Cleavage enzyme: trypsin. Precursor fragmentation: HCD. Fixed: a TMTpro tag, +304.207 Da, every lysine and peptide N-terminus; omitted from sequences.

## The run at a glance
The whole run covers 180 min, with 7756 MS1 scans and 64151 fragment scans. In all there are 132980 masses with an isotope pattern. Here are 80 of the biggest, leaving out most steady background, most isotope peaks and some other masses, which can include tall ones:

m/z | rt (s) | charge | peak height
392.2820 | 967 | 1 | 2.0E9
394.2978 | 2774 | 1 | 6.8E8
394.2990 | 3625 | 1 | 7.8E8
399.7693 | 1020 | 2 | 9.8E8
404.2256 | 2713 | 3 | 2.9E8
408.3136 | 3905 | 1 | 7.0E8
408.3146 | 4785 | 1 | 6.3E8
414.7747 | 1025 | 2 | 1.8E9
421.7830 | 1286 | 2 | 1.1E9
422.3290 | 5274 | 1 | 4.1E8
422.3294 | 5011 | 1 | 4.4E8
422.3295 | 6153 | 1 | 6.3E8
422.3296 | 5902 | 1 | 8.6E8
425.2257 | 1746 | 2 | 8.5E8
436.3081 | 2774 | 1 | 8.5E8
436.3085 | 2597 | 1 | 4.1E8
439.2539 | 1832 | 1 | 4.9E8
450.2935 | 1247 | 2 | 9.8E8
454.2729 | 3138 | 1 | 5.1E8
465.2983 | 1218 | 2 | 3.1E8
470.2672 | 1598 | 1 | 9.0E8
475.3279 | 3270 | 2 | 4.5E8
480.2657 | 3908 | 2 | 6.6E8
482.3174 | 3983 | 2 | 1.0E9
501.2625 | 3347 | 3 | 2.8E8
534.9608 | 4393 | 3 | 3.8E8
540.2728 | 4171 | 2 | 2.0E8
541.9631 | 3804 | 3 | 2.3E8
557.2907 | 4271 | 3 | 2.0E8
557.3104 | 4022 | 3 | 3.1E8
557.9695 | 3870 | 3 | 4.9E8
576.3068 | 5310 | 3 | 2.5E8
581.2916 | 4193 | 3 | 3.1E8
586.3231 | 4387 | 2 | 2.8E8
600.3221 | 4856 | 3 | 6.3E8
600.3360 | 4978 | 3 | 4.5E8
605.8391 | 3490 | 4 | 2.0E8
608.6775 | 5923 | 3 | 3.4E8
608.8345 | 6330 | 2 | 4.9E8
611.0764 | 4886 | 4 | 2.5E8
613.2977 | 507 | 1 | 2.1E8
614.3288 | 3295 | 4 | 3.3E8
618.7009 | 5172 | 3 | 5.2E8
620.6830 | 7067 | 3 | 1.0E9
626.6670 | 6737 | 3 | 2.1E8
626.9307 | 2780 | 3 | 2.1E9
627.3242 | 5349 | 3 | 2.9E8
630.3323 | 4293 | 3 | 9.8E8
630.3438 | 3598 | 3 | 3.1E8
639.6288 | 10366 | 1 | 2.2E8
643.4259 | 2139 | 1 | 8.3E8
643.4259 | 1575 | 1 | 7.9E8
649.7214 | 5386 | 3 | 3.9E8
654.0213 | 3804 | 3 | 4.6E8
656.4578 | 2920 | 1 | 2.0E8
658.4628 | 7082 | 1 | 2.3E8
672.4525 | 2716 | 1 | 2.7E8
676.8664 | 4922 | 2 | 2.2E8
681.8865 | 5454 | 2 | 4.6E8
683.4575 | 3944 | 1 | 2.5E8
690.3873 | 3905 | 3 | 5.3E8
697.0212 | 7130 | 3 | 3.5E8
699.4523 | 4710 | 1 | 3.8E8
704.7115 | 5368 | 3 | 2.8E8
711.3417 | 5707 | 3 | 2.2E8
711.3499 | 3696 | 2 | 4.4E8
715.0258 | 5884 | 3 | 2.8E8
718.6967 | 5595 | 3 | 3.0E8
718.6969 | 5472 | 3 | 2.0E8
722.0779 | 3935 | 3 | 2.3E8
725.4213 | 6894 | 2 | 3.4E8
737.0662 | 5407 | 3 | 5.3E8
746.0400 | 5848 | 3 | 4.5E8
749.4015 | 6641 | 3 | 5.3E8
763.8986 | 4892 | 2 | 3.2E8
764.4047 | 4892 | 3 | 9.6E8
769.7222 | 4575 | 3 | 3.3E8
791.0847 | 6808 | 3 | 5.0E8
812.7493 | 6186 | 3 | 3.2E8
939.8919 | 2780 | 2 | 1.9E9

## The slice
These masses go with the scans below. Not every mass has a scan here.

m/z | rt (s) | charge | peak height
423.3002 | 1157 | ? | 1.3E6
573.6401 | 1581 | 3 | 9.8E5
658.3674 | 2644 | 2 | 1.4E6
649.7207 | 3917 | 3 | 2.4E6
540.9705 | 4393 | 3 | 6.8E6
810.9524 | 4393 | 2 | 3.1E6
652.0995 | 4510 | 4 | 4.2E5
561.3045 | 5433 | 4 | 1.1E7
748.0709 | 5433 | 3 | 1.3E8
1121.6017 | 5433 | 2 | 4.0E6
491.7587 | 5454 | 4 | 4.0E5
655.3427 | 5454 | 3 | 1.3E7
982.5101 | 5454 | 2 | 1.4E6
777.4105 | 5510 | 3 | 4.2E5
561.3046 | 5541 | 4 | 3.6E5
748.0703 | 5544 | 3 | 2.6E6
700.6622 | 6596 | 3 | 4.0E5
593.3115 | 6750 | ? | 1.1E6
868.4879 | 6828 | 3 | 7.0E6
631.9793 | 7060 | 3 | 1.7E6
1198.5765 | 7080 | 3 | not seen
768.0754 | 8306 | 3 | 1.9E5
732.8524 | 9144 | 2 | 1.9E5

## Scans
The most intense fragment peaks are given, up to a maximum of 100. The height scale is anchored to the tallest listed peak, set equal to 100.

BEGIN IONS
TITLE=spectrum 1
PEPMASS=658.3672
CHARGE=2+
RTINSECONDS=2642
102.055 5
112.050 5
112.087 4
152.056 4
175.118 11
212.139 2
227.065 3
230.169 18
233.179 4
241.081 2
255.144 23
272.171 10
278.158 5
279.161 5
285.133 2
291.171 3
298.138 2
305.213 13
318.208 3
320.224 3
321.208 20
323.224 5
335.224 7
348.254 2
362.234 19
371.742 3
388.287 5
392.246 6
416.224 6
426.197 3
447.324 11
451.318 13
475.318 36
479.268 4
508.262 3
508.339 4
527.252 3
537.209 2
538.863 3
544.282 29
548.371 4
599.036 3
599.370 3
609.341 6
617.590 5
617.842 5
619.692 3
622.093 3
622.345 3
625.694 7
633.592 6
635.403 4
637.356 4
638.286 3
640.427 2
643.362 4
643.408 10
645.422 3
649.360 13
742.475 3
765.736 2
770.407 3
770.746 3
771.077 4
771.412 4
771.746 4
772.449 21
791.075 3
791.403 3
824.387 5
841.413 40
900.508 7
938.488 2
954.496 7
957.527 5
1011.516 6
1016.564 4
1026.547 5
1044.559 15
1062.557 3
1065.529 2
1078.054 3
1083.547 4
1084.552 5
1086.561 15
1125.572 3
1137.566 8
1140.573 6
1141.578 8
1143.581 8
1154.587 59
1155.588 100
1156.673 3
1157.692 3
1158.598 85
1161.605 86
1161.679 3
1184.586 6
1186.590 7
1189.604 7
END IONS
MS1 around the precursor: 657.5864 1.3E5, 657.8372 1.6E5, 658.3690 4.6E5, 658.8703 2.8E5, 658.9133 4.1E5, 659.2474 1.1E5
Peaks accounted for: y(1) 175.12 | y(2) 272.17 | y(4) 416.22 | y(5) 544.28 | y(8) 841.41 | y(9) 954.50 | b(1) 362.23 | b(2) 475.32 | b(4) 643.41 | b(5) 772.45 | b(6) 900.51 | b(7) 957.53 | b(8) 1044.56 | y(2)-17 255.14 | y(5)-17 527.25 | y(8)-17 824.39 | b(8)-18 1026.55 | a(2) 447.32 | a(8) 1016.56 | parent-18(2+) 649.36 | internal PAE 298.14 | internal PAEQ 426.20 | Imm-E 102.06 | Imm-R-17 112.09 | cleaved tag 305.21
Putative peptide: GLPAEQGSPR (firm)

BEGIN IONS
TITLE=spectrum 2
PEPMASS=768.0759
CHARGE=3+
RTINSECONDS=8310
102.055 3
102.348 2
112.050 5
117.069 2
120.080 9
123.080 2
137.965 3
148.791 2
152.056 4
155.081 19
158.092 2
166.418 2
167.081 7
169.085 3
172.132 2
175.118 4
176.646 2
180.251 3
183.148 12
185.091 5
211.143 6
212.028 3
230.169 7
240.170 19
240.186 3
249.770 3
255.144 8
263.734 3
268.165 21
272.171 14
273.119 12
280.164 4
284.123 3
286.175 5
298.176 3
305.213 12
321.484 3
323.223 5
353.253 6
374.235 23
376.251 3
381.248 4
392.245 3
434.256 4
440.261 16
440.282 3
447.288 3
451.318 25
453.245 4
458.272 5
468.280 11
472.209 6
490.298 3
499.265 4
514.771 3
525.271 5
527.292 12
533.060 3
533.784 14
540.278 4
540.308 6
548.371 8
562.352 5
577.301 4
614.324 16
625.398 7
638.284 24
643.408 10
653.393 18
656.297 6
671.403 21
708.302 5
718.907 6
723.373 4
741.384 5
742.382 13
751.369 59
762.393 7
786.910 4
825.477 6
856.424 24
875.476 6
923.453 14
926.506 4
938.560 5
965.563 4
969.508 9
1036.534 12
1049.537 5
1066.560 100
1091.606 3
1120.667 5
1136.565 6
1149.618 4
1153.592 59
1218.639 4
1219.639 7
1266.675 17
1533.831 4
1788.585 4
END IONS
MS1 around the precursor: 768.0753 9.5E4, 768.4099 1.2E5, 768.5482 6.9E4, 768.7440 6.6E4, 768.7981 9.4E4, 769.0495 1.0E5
Peaks accounted for: y(1) 175.12 | y(2) 272.17 | y(4) 440.26 | y(5) 527.29 | y(6) 614.32 | y(7) 742.38 | y(8) 856.42 | y(9) 969.51 | y(10) 1066.56 | y(10)(2+) 533.78 | y(11) 1153.59 | y(11)(2+) 577.30 | y(12) 1266.68 | y(15) 1533.83 | b(1) 472.21 | b(3) 656.30 | b(6) 923.45 | b(7) 1036.53 | b(8) 1149.62 | y(1)-17 158.09 | y(2)-17 255.14 | y(10)-17 1049.54 | y(10)-17(2+) 525.27 | y(11)-17 1136.57 | b(3)-18 638.28 | b(4)-98 671.40 | b(4)-18 751.37 | b(6)-98 825.48 | b(7)-98 938.56 | b(9)-18 1218.64 | parent-17(3+) 762.39 | internal PG 155.08 | internal PS-18 167.08 | internal LP-28 183.15 | internal PS 185.09 | internal LP 211.14 | internal LPG 268.17 | internal PSL-18 280.16 | internal PSL 298.18 | internal LPGL 381.25 | internal PLNQ 453.25 | internal PGLLS 468.28 | internal PLNQS 540.28 | cleaved tag 305.21
Putative peptide: S[Phospho]PSLPGLLSPLNQSSPAPR (firm)

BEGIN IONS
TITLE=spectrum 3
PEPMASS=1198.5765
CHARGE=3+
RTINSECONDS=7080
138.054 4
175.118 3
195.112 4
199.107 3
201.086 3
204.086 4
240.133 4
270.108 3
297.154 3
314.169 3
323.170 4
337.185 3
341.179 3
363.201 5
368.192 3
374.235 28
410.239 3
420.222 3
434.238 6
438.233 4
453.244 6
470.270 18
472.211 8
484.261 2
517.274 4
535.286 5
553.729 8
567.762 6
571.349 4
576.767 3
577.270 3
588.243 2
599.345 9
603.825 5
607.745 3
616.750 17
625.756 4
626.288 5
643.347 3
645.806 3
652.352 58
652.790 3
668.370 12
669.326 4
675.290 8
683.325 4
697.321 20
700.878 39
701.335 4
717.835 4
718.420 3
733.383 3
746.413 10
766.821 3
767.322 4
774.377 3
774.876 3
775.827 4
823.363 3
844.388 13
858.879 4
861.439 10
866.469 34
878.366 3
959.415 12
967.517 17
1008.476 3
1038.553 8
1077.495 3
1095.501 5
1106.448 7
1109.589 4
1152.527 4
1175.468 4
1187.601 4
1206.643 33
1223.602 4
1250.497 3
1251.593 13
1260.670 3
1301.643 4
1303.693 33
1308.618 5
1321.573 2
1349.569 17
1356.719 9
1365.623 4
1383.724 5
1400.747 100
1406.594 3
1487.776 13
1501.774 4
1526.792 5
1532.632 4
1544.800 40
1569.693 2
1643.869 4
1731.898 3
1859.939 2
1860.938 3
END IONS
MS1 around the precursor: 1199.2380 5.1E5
Peaks accounted for: y(1) 175.12 | y(4) 470.27 | y(6) 668.37 | y(8) 866.47 | y(9) 967.52 | y(9)(2+) 484.26 | y(10) 1038.55 | y(11) 1109.59 | y(12) 1206.64 | y(12)(2+) 603.83 | y(13) 1303.69 | y(13)(2+) 652.35 | y(14) 1400.75 | y(14)(2+) 700.88 | y(15) 1487.78 | y(16) 1544.80 | y(17) 1643.87 | y(19) 1859.94 | b(1) 472.21 | b(3) 626.29 | b(4) 697.32 | b(5) 844.39 | b(6) 959.42 | b(7) 1106.45 | b(9) 1250.50 | b(10) 1349.57 | b(11) 1406.59 | y(4)-17 453.24 | y(13)-18(2+) 643.35 | y(14)-17 1383.72 | y(16)-18 1526.79 | b(4)-98 599.35 | b(5)-98 746.41 | b(6)-98 861.44 | b(7)-98 1008.48 | b(8)-98 1095.50 | b(8)-18 1175.47 | b(9)-98 1152.53 | b(10)-98 1251.59 | b(11)-98 1308.62 | b(13)-18 1532.63 | a(4) 669.33 | a(10) 1321.57 | internal PP 195.11 | internal TP 199.11 | internal AE 201.09 | internal PAA 240.13 | internal LAE 314.17 | internal PPAA 337.19 | internal VGSP 341.18 | internal PPPA 363.20 | internal PPPAA 434.24 | internal PPAAT 438.23 | internal PPPAAT 535.29 | y(19) M+1 1860.94
Putative peptide: S[Phospho]PGAFDM[Oxidation]SGVGGSLAESVGSPPPAATPTPTPPTR (firm)

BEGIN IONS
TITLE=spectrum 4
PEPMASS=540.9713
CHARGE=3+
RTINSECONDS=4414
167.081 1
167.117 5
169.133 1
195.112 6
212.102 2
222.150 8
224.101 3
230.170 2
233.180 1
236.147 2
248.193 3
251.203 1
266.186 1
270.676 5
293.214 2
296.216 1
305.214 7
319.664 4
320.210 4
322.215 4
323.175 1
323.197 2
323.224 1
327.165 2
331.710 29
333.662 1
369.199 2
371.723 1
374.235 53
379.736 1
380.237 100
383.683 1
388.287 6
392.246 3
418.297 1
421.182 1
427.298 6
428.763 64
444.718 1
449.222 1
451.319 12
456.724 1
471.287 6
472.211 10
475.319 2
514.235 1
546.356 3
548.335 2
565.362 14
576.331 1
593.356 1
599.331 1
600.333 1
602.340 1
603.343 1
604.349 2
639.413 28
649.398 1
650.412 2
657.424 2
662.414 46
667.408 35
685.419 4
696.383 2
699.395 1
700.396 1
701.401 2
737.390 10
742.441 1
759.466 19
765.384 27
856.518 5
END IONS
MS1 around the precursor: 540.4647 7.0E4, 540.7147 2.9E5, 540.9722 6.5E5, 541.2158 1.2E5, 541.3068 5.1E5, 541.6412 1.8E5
Peaks accounted for: y(1) 451.32 | y(2) 565.36 | y(3) 662.41 | y(3)(2+) 331.71 | y(4) 759.47 | y(4)(2+) 380.24 | y(5) 856.52 | y(5)(2+) 428.76 | b(1) 472.21 | b(4) 765.38 | y(2)-17 548.34 | y(3)-17(2+) 323.20 | y(4)-17 742.44 | y(4)-17(2+) 371.72 | b(2)-98 471.29 | b(4)-98 667.41 | a(4) 737.39 | internal PP-28 167.12 | internal PP 195.11 | internal PN 212.10 | cleaved tag 305.21
Putative peptide: S[Phospho]PPVPPPNK (firm)

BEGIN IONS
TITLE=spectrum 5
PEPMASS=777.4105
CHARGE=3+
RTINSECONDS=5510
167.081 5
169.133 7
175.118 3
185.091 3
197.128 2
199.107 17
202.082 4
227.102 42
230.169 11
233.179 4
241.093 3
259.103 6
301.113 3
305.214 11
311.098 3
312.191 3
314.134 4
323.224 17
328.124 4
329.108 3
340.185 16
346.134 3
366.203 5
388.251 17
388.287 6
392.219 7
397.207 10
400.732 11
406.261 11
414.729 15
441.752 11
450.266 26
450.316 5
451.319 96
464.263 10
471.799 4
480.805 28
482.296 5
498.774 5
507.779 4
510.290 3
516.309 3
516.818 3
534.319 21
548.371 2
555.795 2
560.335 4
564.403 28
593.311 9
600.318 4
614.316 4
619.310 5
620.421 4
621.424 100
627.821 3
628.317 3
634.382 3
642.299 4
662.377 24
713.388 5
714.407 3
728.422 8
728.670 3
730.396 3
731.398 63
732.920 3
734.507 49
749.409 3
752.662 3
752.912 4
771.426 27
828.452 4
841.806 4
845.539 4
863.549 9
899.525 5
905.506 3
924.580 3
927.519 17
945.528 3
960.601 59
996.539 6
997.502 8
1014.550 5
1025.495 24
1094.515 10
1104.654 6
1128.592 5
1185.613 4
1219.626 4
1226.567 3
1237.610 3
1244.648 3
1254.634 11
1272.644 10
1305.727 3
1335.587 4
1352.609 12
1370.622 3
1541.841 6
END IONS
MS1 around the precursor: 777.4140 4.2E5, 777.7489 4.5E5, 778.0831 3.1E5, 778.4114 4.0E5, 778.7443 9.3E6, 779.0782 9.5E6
Peaks accounted for: y(1) 451.32 | y(2) 564.40 | y(3) 621.42 | y(4) 734.51 | y(5) 863.55 | y(6) 960.60 | y(6)(2+) 480.81 | y(8) 1104.65 | y(10) 1305.73 | b(1) 406.26 | b(2) 534.32 | b(3) 662.38 | b(6) 1025.50 | b(8) 1226.57 | b(10) 1370.62 | y(5)-18 845.54 | y(6)-18(2+) 471.80 | b(2)-18 516.31 | b(4)-98 731.40 | b(5)-98 828.45 | b(6)-98 927.52 | b(7)-98 1014.55 | b(7)-18 1094.52 | b(8)-98 1128.59 | b(9)-98 1185.61 | b(10)-98 1272.64 | b(10)-18 1352.61 | a(3) 634.38 | a(6) 997.50 | internal SP-18 167.08 | internal PV-28 169.13 | internal SP 185.09 | internal PV 197.13 | internal PE-28 199.11 | internal SN 202.08 | internal PE 227.10 | internal SNG-18 241.09 | internal SNG 259.10 | internal SPE 314.13 | internal PEL 340.19 | internal SNGS 346.13 | internal PELG 397.21 | internal PELGI 510.29 | cleaved tag 305.21
Putative peptide: TQQS[Phospho]PVSNGSPELGIK (firm)

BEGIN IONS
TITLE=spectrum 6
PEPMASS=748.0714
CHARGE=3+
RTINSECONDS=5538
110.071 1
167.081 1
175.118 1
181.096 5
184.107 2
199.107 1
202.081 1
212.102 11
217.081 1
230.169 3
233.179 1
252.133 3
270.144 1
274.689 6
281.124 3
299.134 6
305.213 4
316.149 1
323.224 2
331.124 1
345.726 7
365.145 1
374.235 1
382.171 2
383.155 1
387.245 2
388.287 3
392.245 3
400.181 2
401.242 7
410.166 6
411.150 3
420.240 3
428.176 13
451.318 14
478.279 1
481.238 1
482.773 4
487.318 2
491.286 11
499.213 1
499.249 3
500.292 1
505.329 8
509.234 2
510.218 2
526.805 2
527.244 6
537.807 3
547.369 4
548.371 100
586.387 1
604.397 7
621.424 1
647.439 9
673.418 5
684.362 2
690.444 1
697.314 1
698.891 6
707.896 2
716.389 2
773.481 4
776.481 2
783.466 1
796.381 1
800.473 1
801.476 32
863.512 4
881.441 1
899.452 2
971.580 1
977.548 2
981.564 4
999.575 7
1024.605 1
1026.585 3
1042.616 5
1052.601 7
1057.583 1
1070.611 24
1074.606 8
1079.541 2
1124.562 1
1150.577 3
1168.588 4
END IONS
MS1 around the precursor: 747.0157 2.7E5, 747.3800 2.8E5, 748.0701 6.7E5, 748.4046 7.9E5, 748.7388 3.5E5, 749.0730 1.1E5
Peaks accounted for: y(1) 451.32 | y(2) 548.37 | y(2)(2+) 274.69 | y(3) 647.44 | y(4) 776.48 | y(5) 863.51 | y(6) 977.55 | y(7) 1074.61 | y(7)(2+) 537.81 | b(1) 392.25 | b(2) 505.33 | b(3) 604.40 | b(5) 899.45 | b(8) 1168.59 | y(7)-17 1057.58 | b(2)-18 487.32 | b(3)-18 586.39 | b(4)-98 673.42 | b(5)-98 801.48 | b(5)-18 881.44 | b(7)-98 999.58 | b(7)-18 1079.54 | b(8)-98 1070.61 | b(8)-18 1150.58 | internal PT-18 181.10 | internal PN-28 184.11 | internal PT 199.11 | internal NS 202.08 | internal PN 212.10 | internal SE 217.08 | internal PTA-18 252.13 | internal PTA 270.14 | internal PNS-18 281.12 | internal PNS 299.13 | internal SEV 316.15 | internal NSE 331.12 | internal PNSE 428.18 | internal PTAPN 481.24 | internal PNSEV 527.24 | cleaved tag 305.21
Putative peptide: SLVS[Phospho]QPTAPNSEVPK (good)

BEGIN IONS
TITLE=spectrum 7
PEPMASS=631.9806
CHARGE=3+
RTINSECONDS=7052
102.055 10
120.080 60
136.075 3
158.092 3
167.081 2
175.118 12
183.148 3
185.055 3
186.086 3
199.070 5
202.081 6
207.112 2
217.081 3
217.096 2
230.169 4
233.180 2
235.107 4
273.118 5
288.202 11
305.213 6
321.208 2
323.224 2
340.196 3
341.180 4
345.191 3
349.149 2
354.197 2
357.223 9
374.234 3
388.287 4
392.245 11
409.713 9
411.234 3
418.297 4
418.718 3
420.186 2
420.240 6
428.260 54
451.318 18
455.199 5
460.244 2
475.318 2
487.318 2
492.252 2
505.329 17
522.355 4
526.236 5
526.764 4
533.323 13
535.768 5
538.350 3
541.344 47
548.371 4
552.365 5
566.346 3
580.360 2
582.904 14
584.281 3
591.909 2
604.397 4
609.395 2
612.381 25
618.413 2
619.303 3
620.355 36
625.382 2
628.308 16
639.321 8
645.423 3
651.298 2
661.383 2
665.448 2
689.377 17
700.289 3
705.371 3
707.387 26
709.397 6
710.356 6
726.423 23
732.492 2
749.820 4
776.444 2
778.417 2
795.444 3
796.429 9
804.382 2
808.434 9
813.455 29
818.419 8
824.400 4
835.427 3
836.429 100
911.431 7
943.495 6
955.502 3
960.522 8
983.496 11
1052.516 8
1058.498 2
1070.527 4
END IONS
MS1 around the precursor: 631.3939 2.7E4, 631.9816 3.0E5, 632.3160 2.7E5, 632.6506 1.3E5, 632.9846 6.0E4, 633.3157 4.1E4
Peaks accounted for: y(1) 175.12 | y(2) 288.20 | y(3) 455.20 | y(4) 526.24 | y(5) 639.32 | y(6) 710.36 | y(7) 824.40 | y(8) 911.43 | y(9) 1058.50 | b(1) 392.25 | b(2) 505.33 | b(3) 620.36 | b(4) 707.39 | b(5) 836.43 | b(6) 983.50 | b(7) 1070.53 | y(1)-17 158.09 | y(3)-98 357.22 | y(4)-98 428.26 | y(5)-98 541.34 | y(6)-98 612.38 | y(7)-98 726.42 | y(8)-98 813.46 | y(9)-98 960.52 | b(2)-18 487.32 | b(4)-18 689.38 | b(5)-18 818.42 | b(7)-18 1052.52 | a(5) 808.43 | a(6) 955.50 | internal NA 186.09 | internal SE-18 199.07 | internal SN 202.08 | internal FS-28 207.11 | internal SE 217.08 | internal FS-18 217.10 | internal FS 235.11 | internal SNA 273.12 | internal FSN 349.15 | internal FSNA 420.19 | Imm-E 102.06 | Imm-F 120.08 | cleaved tag 305.21
Putative peptide: SIDSEFSNAIAS[Phospho]IR (firm)

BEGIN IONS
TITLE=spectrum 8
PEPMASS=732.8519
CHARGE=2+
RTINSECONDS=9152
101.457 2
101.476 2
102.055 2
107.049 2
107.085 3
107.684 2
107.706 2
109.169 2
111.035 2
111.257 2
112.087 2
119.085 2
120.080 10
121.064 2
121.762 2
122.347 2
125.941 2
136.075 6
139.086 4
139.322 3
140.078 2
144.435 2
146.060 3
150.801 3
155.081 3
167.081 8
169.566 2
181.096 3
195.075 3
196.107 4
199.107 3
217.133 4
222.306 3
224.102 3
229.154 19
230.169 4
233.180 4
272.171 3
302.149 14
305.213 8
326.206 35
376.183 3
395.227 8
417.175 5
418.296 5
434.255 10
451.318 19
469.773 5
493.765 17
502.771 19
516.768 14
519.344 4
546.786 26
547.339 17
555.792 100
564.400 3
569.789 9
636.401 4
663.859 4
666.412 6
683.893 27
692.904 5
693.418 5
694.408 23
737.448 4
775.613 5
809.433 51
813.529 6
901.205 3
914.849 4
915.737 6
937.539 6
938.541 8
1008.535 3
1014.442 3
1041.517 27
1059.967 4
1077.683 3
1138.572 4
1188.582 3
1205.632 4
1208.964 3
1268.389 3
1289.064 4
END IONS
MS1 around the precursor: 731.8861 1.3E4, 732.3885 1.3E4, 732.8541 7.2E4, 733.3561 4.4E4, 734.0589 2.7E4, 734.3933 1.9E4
Peaks accounted for: y(2) 229.15 | y(3) 326.21 | b(1) 434.26 | b(2) 547.34 | b(3) 694.41 | b(4) 809.43 | y(4)-98 395.23 | b(6)-98 1041.52 | b(7)-98 1138.57 | a(2) 519.34 | a(3) 666.41 | internal LFD 376.18 | Imm-E 102.06 | Imm-F 120.08 | Imm-Y 136.08 | cleaved tag 305.21
Putative peptide: ELFDYS[Phospho]PPL (firm)

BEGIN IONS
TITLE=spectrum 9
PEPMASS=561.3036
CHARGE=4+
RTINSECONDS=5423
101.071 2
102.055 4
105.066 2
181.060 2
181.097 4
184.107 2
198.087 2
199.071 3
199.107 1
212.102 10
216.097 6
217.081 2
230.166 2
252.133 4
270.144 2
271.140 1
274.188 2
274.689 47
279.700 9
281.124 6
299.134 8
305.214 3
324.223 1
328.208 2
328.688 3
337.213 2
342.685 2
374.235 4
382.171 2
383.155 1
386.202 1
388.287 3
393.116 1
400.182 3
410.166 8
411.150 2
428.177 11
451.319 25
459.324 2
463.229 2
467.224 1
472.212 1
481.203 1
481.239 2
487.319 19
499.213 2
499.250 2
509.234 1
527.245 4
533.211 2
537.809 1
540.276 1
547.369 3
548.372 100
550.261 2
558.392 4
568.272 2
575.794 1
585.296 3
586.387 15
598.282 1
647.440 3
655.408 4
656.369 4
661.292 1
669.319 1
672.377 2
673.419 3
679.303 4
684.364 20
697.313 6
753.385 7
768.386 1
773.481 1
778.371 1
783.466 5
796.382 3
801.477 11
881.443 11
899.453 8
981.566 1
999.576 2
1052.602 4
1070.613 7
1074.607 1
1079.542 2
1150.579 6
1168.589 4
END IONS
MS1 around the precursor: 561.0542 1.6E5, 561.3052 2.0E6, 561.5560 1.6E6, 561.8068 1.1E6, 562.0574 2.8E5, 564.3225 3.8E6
Same neutral mass as scan 6, in a different charge state, but 2 min earlier. A modification may sit on another residue here, which would move the fragments between the two sites. Recurring here: scan 6's b(5), b(8), y(1), y(2), y(2)(2+), y(3), y(7) and y(7)(2+).
Peaks accounted for: y(1) 451.32 | y(2) 548.37 | y(2)(2+) 274.69 | y(3) 647.44 | y(3)(2+) 324.22 | y(7) 1074.61 | y(7)(2+) 537.81 | y(10)(2+) 672.38 | b(1) 472.21 | b(2) 585.30 | b(3) 684.36 | b(5) 899.45 | b(8) 1168.59 | b(2)-98 487.32 | b(3)-98 586.39 | b(4)-98 673.42 | b(4)-18 753.39 | b(5)-98 801.48 | b(5)-18 881.44 | b(7)-98 999.58 | b(7)-18 1079.54 | b(8)-98 1070.61 | b(8)-18 1150.58 | a(3) 656.37 | internal PT-18 181.10 | internal PN-28 184.11 | internal SQ-18 198.09 | internal SE-18 199.07 | internal PT 199.11 | internal PN 212.10 | internal SQ 216.10 | internal SE 217.08 | internal PTA-18 252.13 | internal PTA 270.14 | internal PNS-18 281.12 | internal PNS 299.13 | internal PNSE 428.18 | internal PTAPN 481.24 | internal PNSEV 527.25 | internal PTAPNS 568.27 | Imm-Q 101.07 | Imm-E 102.06 | cleaved tag 305.21
Putative peptide: S[Phospho]LVSQPTAPNSEVPK (firm)

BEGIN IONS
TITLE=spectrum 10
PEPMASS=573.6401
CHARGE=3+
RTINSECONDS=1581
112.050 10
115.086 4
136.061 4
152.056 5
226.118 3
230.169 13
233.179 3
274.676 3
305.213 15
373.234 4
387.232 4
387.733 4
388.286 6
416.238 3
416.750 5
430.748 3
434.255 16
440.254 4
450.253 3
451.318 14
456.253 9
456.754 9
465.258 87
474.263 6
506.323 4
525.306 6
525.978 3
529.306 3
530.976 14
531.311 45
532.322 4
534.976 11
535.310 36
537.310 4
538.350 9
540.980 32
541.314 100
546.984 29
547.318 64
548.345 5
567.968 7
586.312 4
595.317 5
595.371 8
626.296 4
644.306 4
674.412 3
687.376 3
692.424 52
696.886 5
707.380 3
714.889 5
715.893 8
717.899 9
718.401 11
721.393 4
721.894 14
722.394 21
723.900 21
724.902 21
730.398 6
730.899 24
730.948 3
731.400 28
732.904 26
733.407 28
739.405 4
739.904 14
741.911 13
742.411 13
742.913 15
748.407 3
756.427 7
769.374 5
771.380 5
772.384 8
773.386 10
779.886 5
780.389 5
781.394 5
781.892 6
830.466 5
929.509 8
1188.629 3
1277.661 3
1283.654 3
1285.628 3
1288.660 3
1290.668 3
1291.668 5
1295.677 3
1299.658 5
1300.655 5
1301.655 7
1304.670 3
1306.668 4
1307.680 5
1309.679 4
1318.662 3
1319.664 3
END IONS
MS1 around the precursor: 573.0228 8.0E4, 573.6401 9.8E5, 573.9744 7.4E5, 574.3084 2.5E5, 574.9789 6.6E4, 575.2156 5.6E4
Peaks accounted for: y(1) 451.32 | y(2) 538.35 | y(3) 595.37 | y(4) 692.42 | b(2) 548.35 | b(2)(2+) 274.68 | b(4)(2+) 387.23 | b(5)(2+) 430.75 | y(4)-18 674.41 | b(4)-17 756.43 | b(6)-98 929.51 | b(6)-98(2+) 465.26 | parent-98(3+) 540.98 | parent-17(3+) 567.97 | cleaved tag 305.21
Putative peptide: SRPQSS[Phospho]PGSK (good)

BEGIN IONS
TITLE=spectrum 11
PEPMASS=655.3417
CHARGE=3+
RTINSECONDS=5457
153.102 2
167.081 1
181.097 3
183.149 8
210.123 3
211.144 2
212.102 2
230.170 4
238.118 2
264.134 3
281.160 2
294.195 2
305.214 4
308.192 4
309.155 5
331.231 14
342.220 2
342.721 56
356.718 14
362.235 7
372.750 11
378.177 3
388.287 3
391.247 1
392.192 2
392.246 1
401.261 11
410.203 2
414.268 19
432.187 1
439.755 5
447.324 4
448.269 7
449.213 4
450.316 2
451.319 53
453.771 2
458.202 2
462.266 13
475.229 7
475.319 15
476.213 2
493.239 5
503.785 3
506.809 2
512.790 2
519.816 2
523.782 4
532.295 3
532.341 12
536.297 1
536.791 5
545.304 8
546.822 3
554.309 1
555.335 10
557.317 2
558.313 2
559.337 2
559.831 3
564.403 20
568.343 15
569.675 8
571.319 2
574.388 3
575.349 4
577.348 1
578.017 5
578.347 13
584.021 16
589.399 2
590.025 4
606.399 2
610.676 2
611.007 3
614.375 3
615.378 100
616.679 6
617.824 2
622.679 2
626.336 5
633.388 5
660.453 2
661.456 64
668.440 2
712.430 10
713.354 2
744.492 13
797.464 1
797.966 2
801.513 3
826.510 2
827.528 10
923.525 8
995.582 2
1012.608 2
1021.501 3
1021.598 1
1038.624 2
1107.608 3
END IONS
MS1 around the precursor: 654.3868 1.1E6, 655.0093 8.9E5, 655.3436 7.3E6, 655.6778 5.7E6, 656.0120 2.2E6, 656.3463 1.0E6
Peaks accounted for: y(1) 451.32 | y(2) 564.40 | y(3) 661.46 | y(3)(2+) 331.23 | y(8)(2+) 626.34 | b(1) 362.24 | b(2) 475.32 | b(3) 532.34 | b(4) 713.35 | b(7) 1021.50 | y(4)-98 744.49 | y(4)-98(2+) 372.75 | y(8)-98(2+) 577.35 | y(8)-17(2+) 617.82 | b(4)-98 615.38 | b(5)-98 712.43 | b(7)-98 923.53 | a(2) 447.32 | parent-98(3+) 622.68 | internal PI-28 183.15 | internal PI 211.14 | internal PN 212.10 | internal PPN 309.16 | internal PPNT 410.20 | cleaved tag 305.21
Putative peptide: GIGT[Phospho]PPNTT[Phospho]PIK (firm)

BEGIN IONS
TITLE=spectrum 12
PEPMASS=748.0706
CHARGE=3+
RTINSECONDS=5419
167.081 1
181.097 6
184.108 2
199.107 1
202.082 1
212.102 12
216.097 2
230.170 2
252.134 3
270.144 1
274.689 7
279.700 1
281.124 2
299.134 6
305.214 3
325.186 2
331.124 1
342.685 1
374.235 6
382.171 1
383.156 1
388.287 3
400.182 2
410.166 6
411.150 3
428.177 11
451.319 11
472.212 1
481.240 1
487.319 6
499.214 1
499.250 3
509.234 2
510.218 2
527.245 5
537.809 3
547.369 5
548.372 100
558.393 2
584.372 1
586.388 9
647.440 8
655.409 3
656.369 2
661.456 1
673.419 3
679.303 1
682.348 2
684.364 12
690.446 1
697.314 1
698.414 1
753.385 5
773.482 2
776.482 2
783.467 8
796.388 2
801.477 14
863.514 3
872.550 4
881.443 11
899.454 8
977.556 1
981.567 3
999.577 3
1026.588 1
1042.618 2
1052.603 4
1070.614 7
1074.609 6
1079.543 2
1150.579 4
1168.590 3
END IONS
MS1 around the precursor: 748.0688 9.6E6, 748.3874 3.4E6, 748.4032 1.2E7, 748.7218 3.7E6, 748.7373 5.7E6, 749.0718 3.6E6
Same precursor as scan 6, but 2 min earlier. A modification may sit on another residue here, which would move the fragments between the two sites. Recurring here: that scan's y(2), y(2)(2+), y(3), y(4), y(5), y(6), y(7) and y(7)(2+).
Peaks accounted for: y(1) 451.32 | y(2) 548.37 | y(2)(2+) 274.69 | y(3) 647.44 | y(4) 776.48 | y(5) 863.51 | y(6) 977.56 | y(7) 1074.61 | y(7)(2+) 537.81 | b(1) 472.21 | b(3) 684.36 | b(5) 899.45 | b(8) 1168.59 | b(2)-98 487.32 | b(3)-98 586.39 | b(4)-98 673.42 | b(4)-18 753.39 | b(5)-98 801.48 | b(5)-18 881.44 | b(7)-98 999.58 | b(7)-18 1079.54 | b(8)-98 1070.61 | b(8)-18 1150.58 | a(3) 656.37 | internal PT-18 181.10 | internal PN-28 184.11 | internal PT 199.11 | internal NS 202.08 | internal PN 212.10 | internal SQ 216.10 | internal PTA-18 252.13 | internal PTA 270.14 | internal PNS-18 281.12 | internal PNS 299.13 | internal NSE 331.12 | internal PNSE 428.18 | internal PTAPN 481.24 | internal PNSEV 527.25 | cleaved tag 305.21
Putative peptide: S[Phospho]LVSQPTAPNSEVPK (firm)

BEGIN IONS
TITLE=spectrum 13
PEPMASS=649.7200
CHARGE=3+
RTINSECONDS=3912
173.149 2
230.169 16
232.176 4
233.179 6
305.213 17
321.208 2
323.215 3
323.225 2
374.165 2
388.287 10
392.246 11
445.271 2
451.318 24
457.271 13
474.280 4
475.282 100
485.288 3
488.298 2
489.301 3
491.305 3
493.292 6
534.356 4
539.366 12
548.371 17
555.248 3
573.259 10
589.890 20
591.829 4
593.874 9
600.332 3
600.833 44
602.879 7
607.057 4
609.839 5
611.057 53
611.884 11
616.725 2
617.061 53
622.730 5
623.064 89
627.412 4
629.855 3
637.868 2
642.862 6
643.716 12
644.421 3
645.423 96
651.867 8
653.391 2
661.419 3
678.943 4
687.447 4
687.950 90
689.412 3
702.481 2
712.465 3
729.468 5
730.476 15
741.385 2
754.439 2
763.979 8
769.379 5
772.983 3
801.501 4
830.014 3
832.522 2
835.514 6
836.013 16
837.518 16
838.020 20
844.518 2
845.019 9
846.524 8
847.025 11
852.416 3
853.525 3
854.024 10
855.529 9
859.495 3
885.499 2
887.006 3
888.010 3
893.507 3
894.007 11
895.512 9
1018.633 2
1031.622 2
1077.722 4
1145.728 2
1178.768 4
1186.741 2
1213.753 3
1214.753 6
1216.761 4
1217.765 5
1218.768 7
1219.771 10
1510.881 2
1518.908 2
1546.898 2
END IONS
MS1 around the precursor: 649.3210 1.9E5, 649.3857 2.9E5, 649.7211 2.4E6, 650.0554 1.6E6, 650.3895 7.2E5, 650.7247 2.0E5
Peaks accounted for: y(1) 451.32 | y(2) 548.37 | y(3) 645.42 | y(3)(2+) 323.22 | y(4) 1077.72 | y(4)(2+) 539.37 | y(5) 1178.77 | y(5)(2+) 589.89 | y(7)(2+) 687.95 | b(1) 392.25 | b(2) 573.26 | b(4) 769.38 | b(6)(2+) 651.87 | y(3)-18 627.41 | y(7)-18(2+) 678.94 | y(8)-98(2+) 729.47 | b(2)-98 475.28 | b(2)-18 555.25 | b(5)-18 852.42 | b(6)-98(2+) 602.88 | b(6)-18(2+) 642.86 | a(4) 741.39 | parent-98(3+) 617.06 | parent-18(3+) 643.72 | internal TK 534.36 | internal PVTK 730.48 | cleaved tag 305.21
Putative peptide: ST[Phospho]PVTKPPK (firm)

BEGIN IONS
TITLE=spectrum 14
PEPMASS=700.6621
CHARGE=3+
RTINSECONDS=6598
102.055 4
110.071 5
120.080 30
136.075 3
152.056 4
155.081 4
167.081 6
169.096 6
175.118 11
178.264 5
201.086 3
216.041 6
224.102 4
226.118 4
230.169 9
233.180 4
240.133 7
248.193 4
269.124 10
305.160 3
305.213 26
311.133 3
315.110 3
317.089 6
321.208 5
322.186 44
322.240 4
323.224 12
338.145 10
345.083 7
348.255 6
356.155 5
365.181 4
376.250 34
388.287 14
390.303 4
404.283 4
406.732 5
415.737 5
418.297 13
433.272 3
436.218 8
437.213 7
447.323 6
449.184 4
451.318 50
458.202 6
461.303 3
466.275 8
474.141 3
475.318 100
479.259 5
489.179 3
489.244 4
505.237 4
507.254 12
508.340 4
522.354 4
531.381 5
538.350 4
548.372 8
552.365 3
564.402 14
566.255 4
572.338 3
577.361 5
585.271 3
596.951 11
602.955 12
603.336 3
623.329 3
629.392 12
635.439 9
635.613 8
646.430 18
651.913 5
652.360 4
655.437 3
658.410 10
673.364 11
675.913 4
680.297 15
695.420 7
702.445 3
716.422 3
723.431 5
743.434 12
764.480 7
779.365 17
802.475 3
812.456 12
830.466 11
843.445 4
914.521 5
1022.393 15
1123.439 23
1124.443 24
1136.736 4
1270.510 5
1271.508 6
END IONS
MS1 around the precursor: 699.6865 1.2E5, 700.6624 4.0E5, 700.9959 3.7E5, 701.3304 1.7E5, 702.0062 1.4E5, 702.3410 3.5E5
Peaks accounted for: y(1) 175.12 | y(2) 322.19 | y(3) 437.21 | y(4) 566.26 | y(5) 680.30 | y(6) 779.37 | y(7) 1022.39 | y(8) 1123.44 | y(9) 1270.51 | b(1) 376.25 | b(2) 475.32 | b(4) 629.39 | b(5) 743.43 | b(6) 830.47 | y(2)-17 305.16 | b(6)-18 812.46 | a(1) 348.26 | a(2) 447.32 | a(6) 802.48 | internal PG 155.08 | internal PGN 269.12 | internal TY[Phospho]-28 317.09 | internal TY[Phospho] 345.08 | internal PGNS 356.16 | Imm-E 102.06 | Imm-F 120.08 | Imm-Y 136.08 | Imm-Y(ph) 216.04 | cleaved tag 305.21 | y(8) M+1 1124.44 | y(9) M+1 1271.51
Putative peptide: AVPGNSFTY[Phospho]VNEDFR (firm)

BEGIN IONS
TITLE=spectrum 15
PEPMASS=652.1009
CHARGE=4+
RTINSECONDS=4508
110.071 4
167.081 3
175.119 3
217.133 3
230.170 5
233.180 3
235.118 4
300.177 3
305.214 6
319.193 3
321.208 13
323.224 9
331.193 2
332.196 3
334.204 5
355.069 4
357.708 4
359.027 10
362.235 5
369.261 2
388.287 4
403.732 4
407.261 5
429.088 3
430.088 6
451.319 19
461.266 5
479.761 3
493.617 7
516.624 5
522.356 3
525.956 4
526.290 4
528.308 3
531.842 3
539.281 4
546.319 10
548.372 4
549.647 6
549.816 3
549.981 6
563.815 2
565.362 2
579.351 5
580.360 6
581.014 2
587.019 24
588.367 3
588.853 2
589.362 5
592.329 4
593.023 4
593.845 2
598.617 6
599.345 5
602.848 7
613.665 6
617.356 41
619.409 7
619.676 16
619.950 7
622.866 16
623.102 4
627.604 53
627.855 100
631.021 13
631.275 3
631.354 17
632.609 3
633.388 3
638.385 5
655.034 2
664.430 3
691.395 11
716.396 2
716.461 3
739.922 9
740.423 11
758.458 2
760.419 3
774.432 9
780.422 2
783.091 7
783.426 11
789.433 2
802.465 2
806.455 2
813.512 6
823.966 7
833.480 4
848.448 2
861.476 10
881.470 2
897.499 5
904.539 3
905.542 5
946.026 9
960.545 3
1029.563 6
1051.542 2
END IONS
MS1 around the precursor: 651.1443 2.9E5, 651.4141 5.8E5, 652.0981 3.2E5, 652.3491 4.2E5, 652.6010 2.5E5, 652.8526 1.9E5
Peaks accounted for: y(1) 451.32 | y(2) 522.36 | y(3) 619.41 | y(4) 716.46 | y(5) 813.51 | y(5)(2+) 407.26 | y(8)(2+) 579.35 | y(9)(2+) 622.87 | y(10)(2+) 691.40 | y(10)(3+) 461.27 | y(11)(2+) 739.92 | y(11)(3+) 493.62 | b(1) 362.24 | b(3) 546.32 | b(4) 617.36 | b(6) 861.48 | b(7) 960.55 | y(12)-98(2+) 774.43 | y(13)-98(2+) 823.97 | y(14)-98(2+) 897.50 | y(15)-98(2+) 946.03 | b(3)-18 528.31 | b(4)-18 599.35 | b(8)-98 1029.56 | a(4) 589.36 | a(6) 833.48 | parent-98(4+) 627.60 | Imm-H 110.07 | cleaved tag 305.21 | parent-98(4+) M+1 627.86 | y(11)(2+) M+1 740.42
Putative peptide: GPSAPFVS[Phospho]PHSSTRPPPAK (firm)

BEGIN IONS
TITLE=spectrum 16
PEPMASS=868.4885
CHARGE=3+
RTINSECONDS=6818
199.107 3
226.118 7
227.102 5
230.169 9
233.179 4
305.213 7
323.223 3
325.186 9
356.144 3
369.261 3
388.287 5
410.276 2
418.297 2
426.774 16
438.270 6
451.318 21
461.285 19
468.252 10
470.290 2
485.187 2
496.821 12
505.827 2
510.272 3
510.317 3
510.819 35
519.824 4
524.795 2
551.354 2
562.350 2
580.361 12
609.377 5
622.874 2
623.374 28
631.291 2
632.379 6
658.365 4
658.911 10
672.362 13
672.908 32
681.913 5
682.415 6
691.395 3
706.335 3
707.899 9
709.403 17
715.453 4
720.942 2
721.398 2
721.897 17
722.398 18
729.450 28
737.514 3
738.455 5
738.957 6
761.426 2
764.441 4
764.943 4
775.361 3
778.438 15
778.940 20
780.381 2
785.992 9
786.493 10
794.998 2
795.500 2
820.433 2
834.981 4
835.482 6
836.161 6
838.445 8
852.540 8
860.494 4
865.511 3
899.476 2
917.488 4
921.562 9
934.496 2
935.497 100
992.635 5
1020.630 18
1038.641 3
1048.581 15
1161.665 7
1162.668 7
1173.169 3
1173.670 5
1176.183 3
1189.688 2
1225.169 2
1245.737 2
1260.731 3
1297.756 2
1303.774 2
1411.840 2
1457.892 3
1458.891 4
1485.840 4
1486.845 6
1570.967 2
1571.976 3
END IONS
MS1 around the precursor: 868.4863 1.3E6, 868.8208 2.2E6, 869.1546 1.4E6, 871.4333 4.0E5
Peaks accounted for: y(1) 451.32 | y(2) 580.36 | y(3) 709.40 | y(4) 838.45 | y(5) 935.50 | y(5)(2+) 468.25 | y(6) 1048.58 | y(6)(2+) 524.80 | y(7) 1161.67 | y(8) 1260.73 | y(10) 1485.84 | b(1) 737.51 | b(1)(2+) 369.26 | b(2) 852.54 | b(2)(2+) 426.77 | b(3)(2+) 510.27 | b(6)(2+) 672.36 | b(7)(2+) 721.90 | b(8)(2+) 778.44 | b(9)(2+) 834.98 | y(2)-18 562.35 | y(3)-18 691.40 | y(4)-18 820.43 | y(5)-18 917.49 | b(3)-98 921.56 | b(3)-98(2+) 461.29 | b(4)-98 1020.63 | b(4)-98(2+) 510.82 | b(6)-98 1245.74 | b(6)-98(2+) 623.37 | b(7)-98(2+) 672.91 | b(8)-98 1457.89 | b(8)-98(2+) 729.45 | b(9)-98 1570.97 | b(9)-98(2+) 785.99 | internal PE-28 199.11 | internal PQ 226.12 | internal PE 227.10 | internal VPQ 325.19 | internal PEE 356.14 | internal PQVL 438.27 | internal PEEE 485.19 | internal PQVLL 551.35 | cleaved tag 305.21 | b(7)(2+) M+1 722.40 | b(8)(2+) M+1 778.94 | b(9)-98(2+) M+1 786.49 | b(9)(2+) M+1 835.48 | y(7) M+1 1162.67 | b(8)-98 M+1 1458.89 | y(10) M+1 1486.85 | b(9)-98 M+1 1571.98
Putative peptide: KDS[Phospho]VPQVLLPEEEK (firm)

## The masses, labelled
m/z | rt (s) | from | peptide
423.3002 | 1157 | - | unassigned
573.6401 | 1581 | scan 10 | SRPQSS[Phospho]PGSK
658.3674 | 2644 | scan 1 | GLPAEQGSPR
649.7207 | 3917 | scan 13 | ST[Phospho]PVTKPPK
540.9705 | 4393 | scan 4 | S[Phospho]PPVPPPNK
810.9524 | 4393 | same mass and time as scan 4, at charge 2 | S[Phospho]PPVPPPNK
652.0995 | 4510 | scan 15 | GPSAPFVS[Phospho]PHSSTRPPPAK
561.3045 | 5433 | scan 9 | S[Phospho]LVSQPTAPNSEVPK
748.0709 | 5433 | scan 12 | S[Phospho]LVSQPTAPNSEVPK
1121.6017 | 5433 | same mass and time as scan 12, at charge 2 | S[Phospho]LVSQPTAPNSEVPK
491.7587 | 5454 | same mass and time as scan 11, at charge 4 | GIGT[Phospho]PPNTT[Phospho]PIK
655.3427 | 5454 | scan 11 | GIGT[Phospho]PPNTT[Phospho]PIK
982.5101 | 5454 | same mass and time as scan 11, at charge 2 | GIGT[Phospho]PPNTT[Phospho]PIK
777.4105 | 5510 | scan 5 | TQQS[Phospho]PVSNGSPELGIK
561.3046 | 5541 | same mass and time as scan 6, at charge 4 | SLVS[Phospho]QPTAPNSEVPK
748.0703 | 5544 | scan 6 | SLVS[Phospho]QPTAPNSEVPK
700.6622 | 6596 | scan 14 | AVPGNSFTY[Phospho]VNEDFR
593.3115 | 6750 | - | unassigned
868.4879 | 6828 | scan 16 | KDS[Phospho]VPQVLLPEEEK
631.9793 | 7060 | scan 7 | SIDSEFSNAIAS[Phospho]IR
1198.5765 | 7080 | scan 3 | S[Phospho]PGAFDM[Oxidation]SGVGGSLAESVGSPPPAATPTPTPPTR
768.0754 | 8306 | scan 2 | S[Phospho]PSLPGLLSPLNQSSPAPR
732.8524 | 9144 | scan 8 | ELFDYS[Phospho]PPL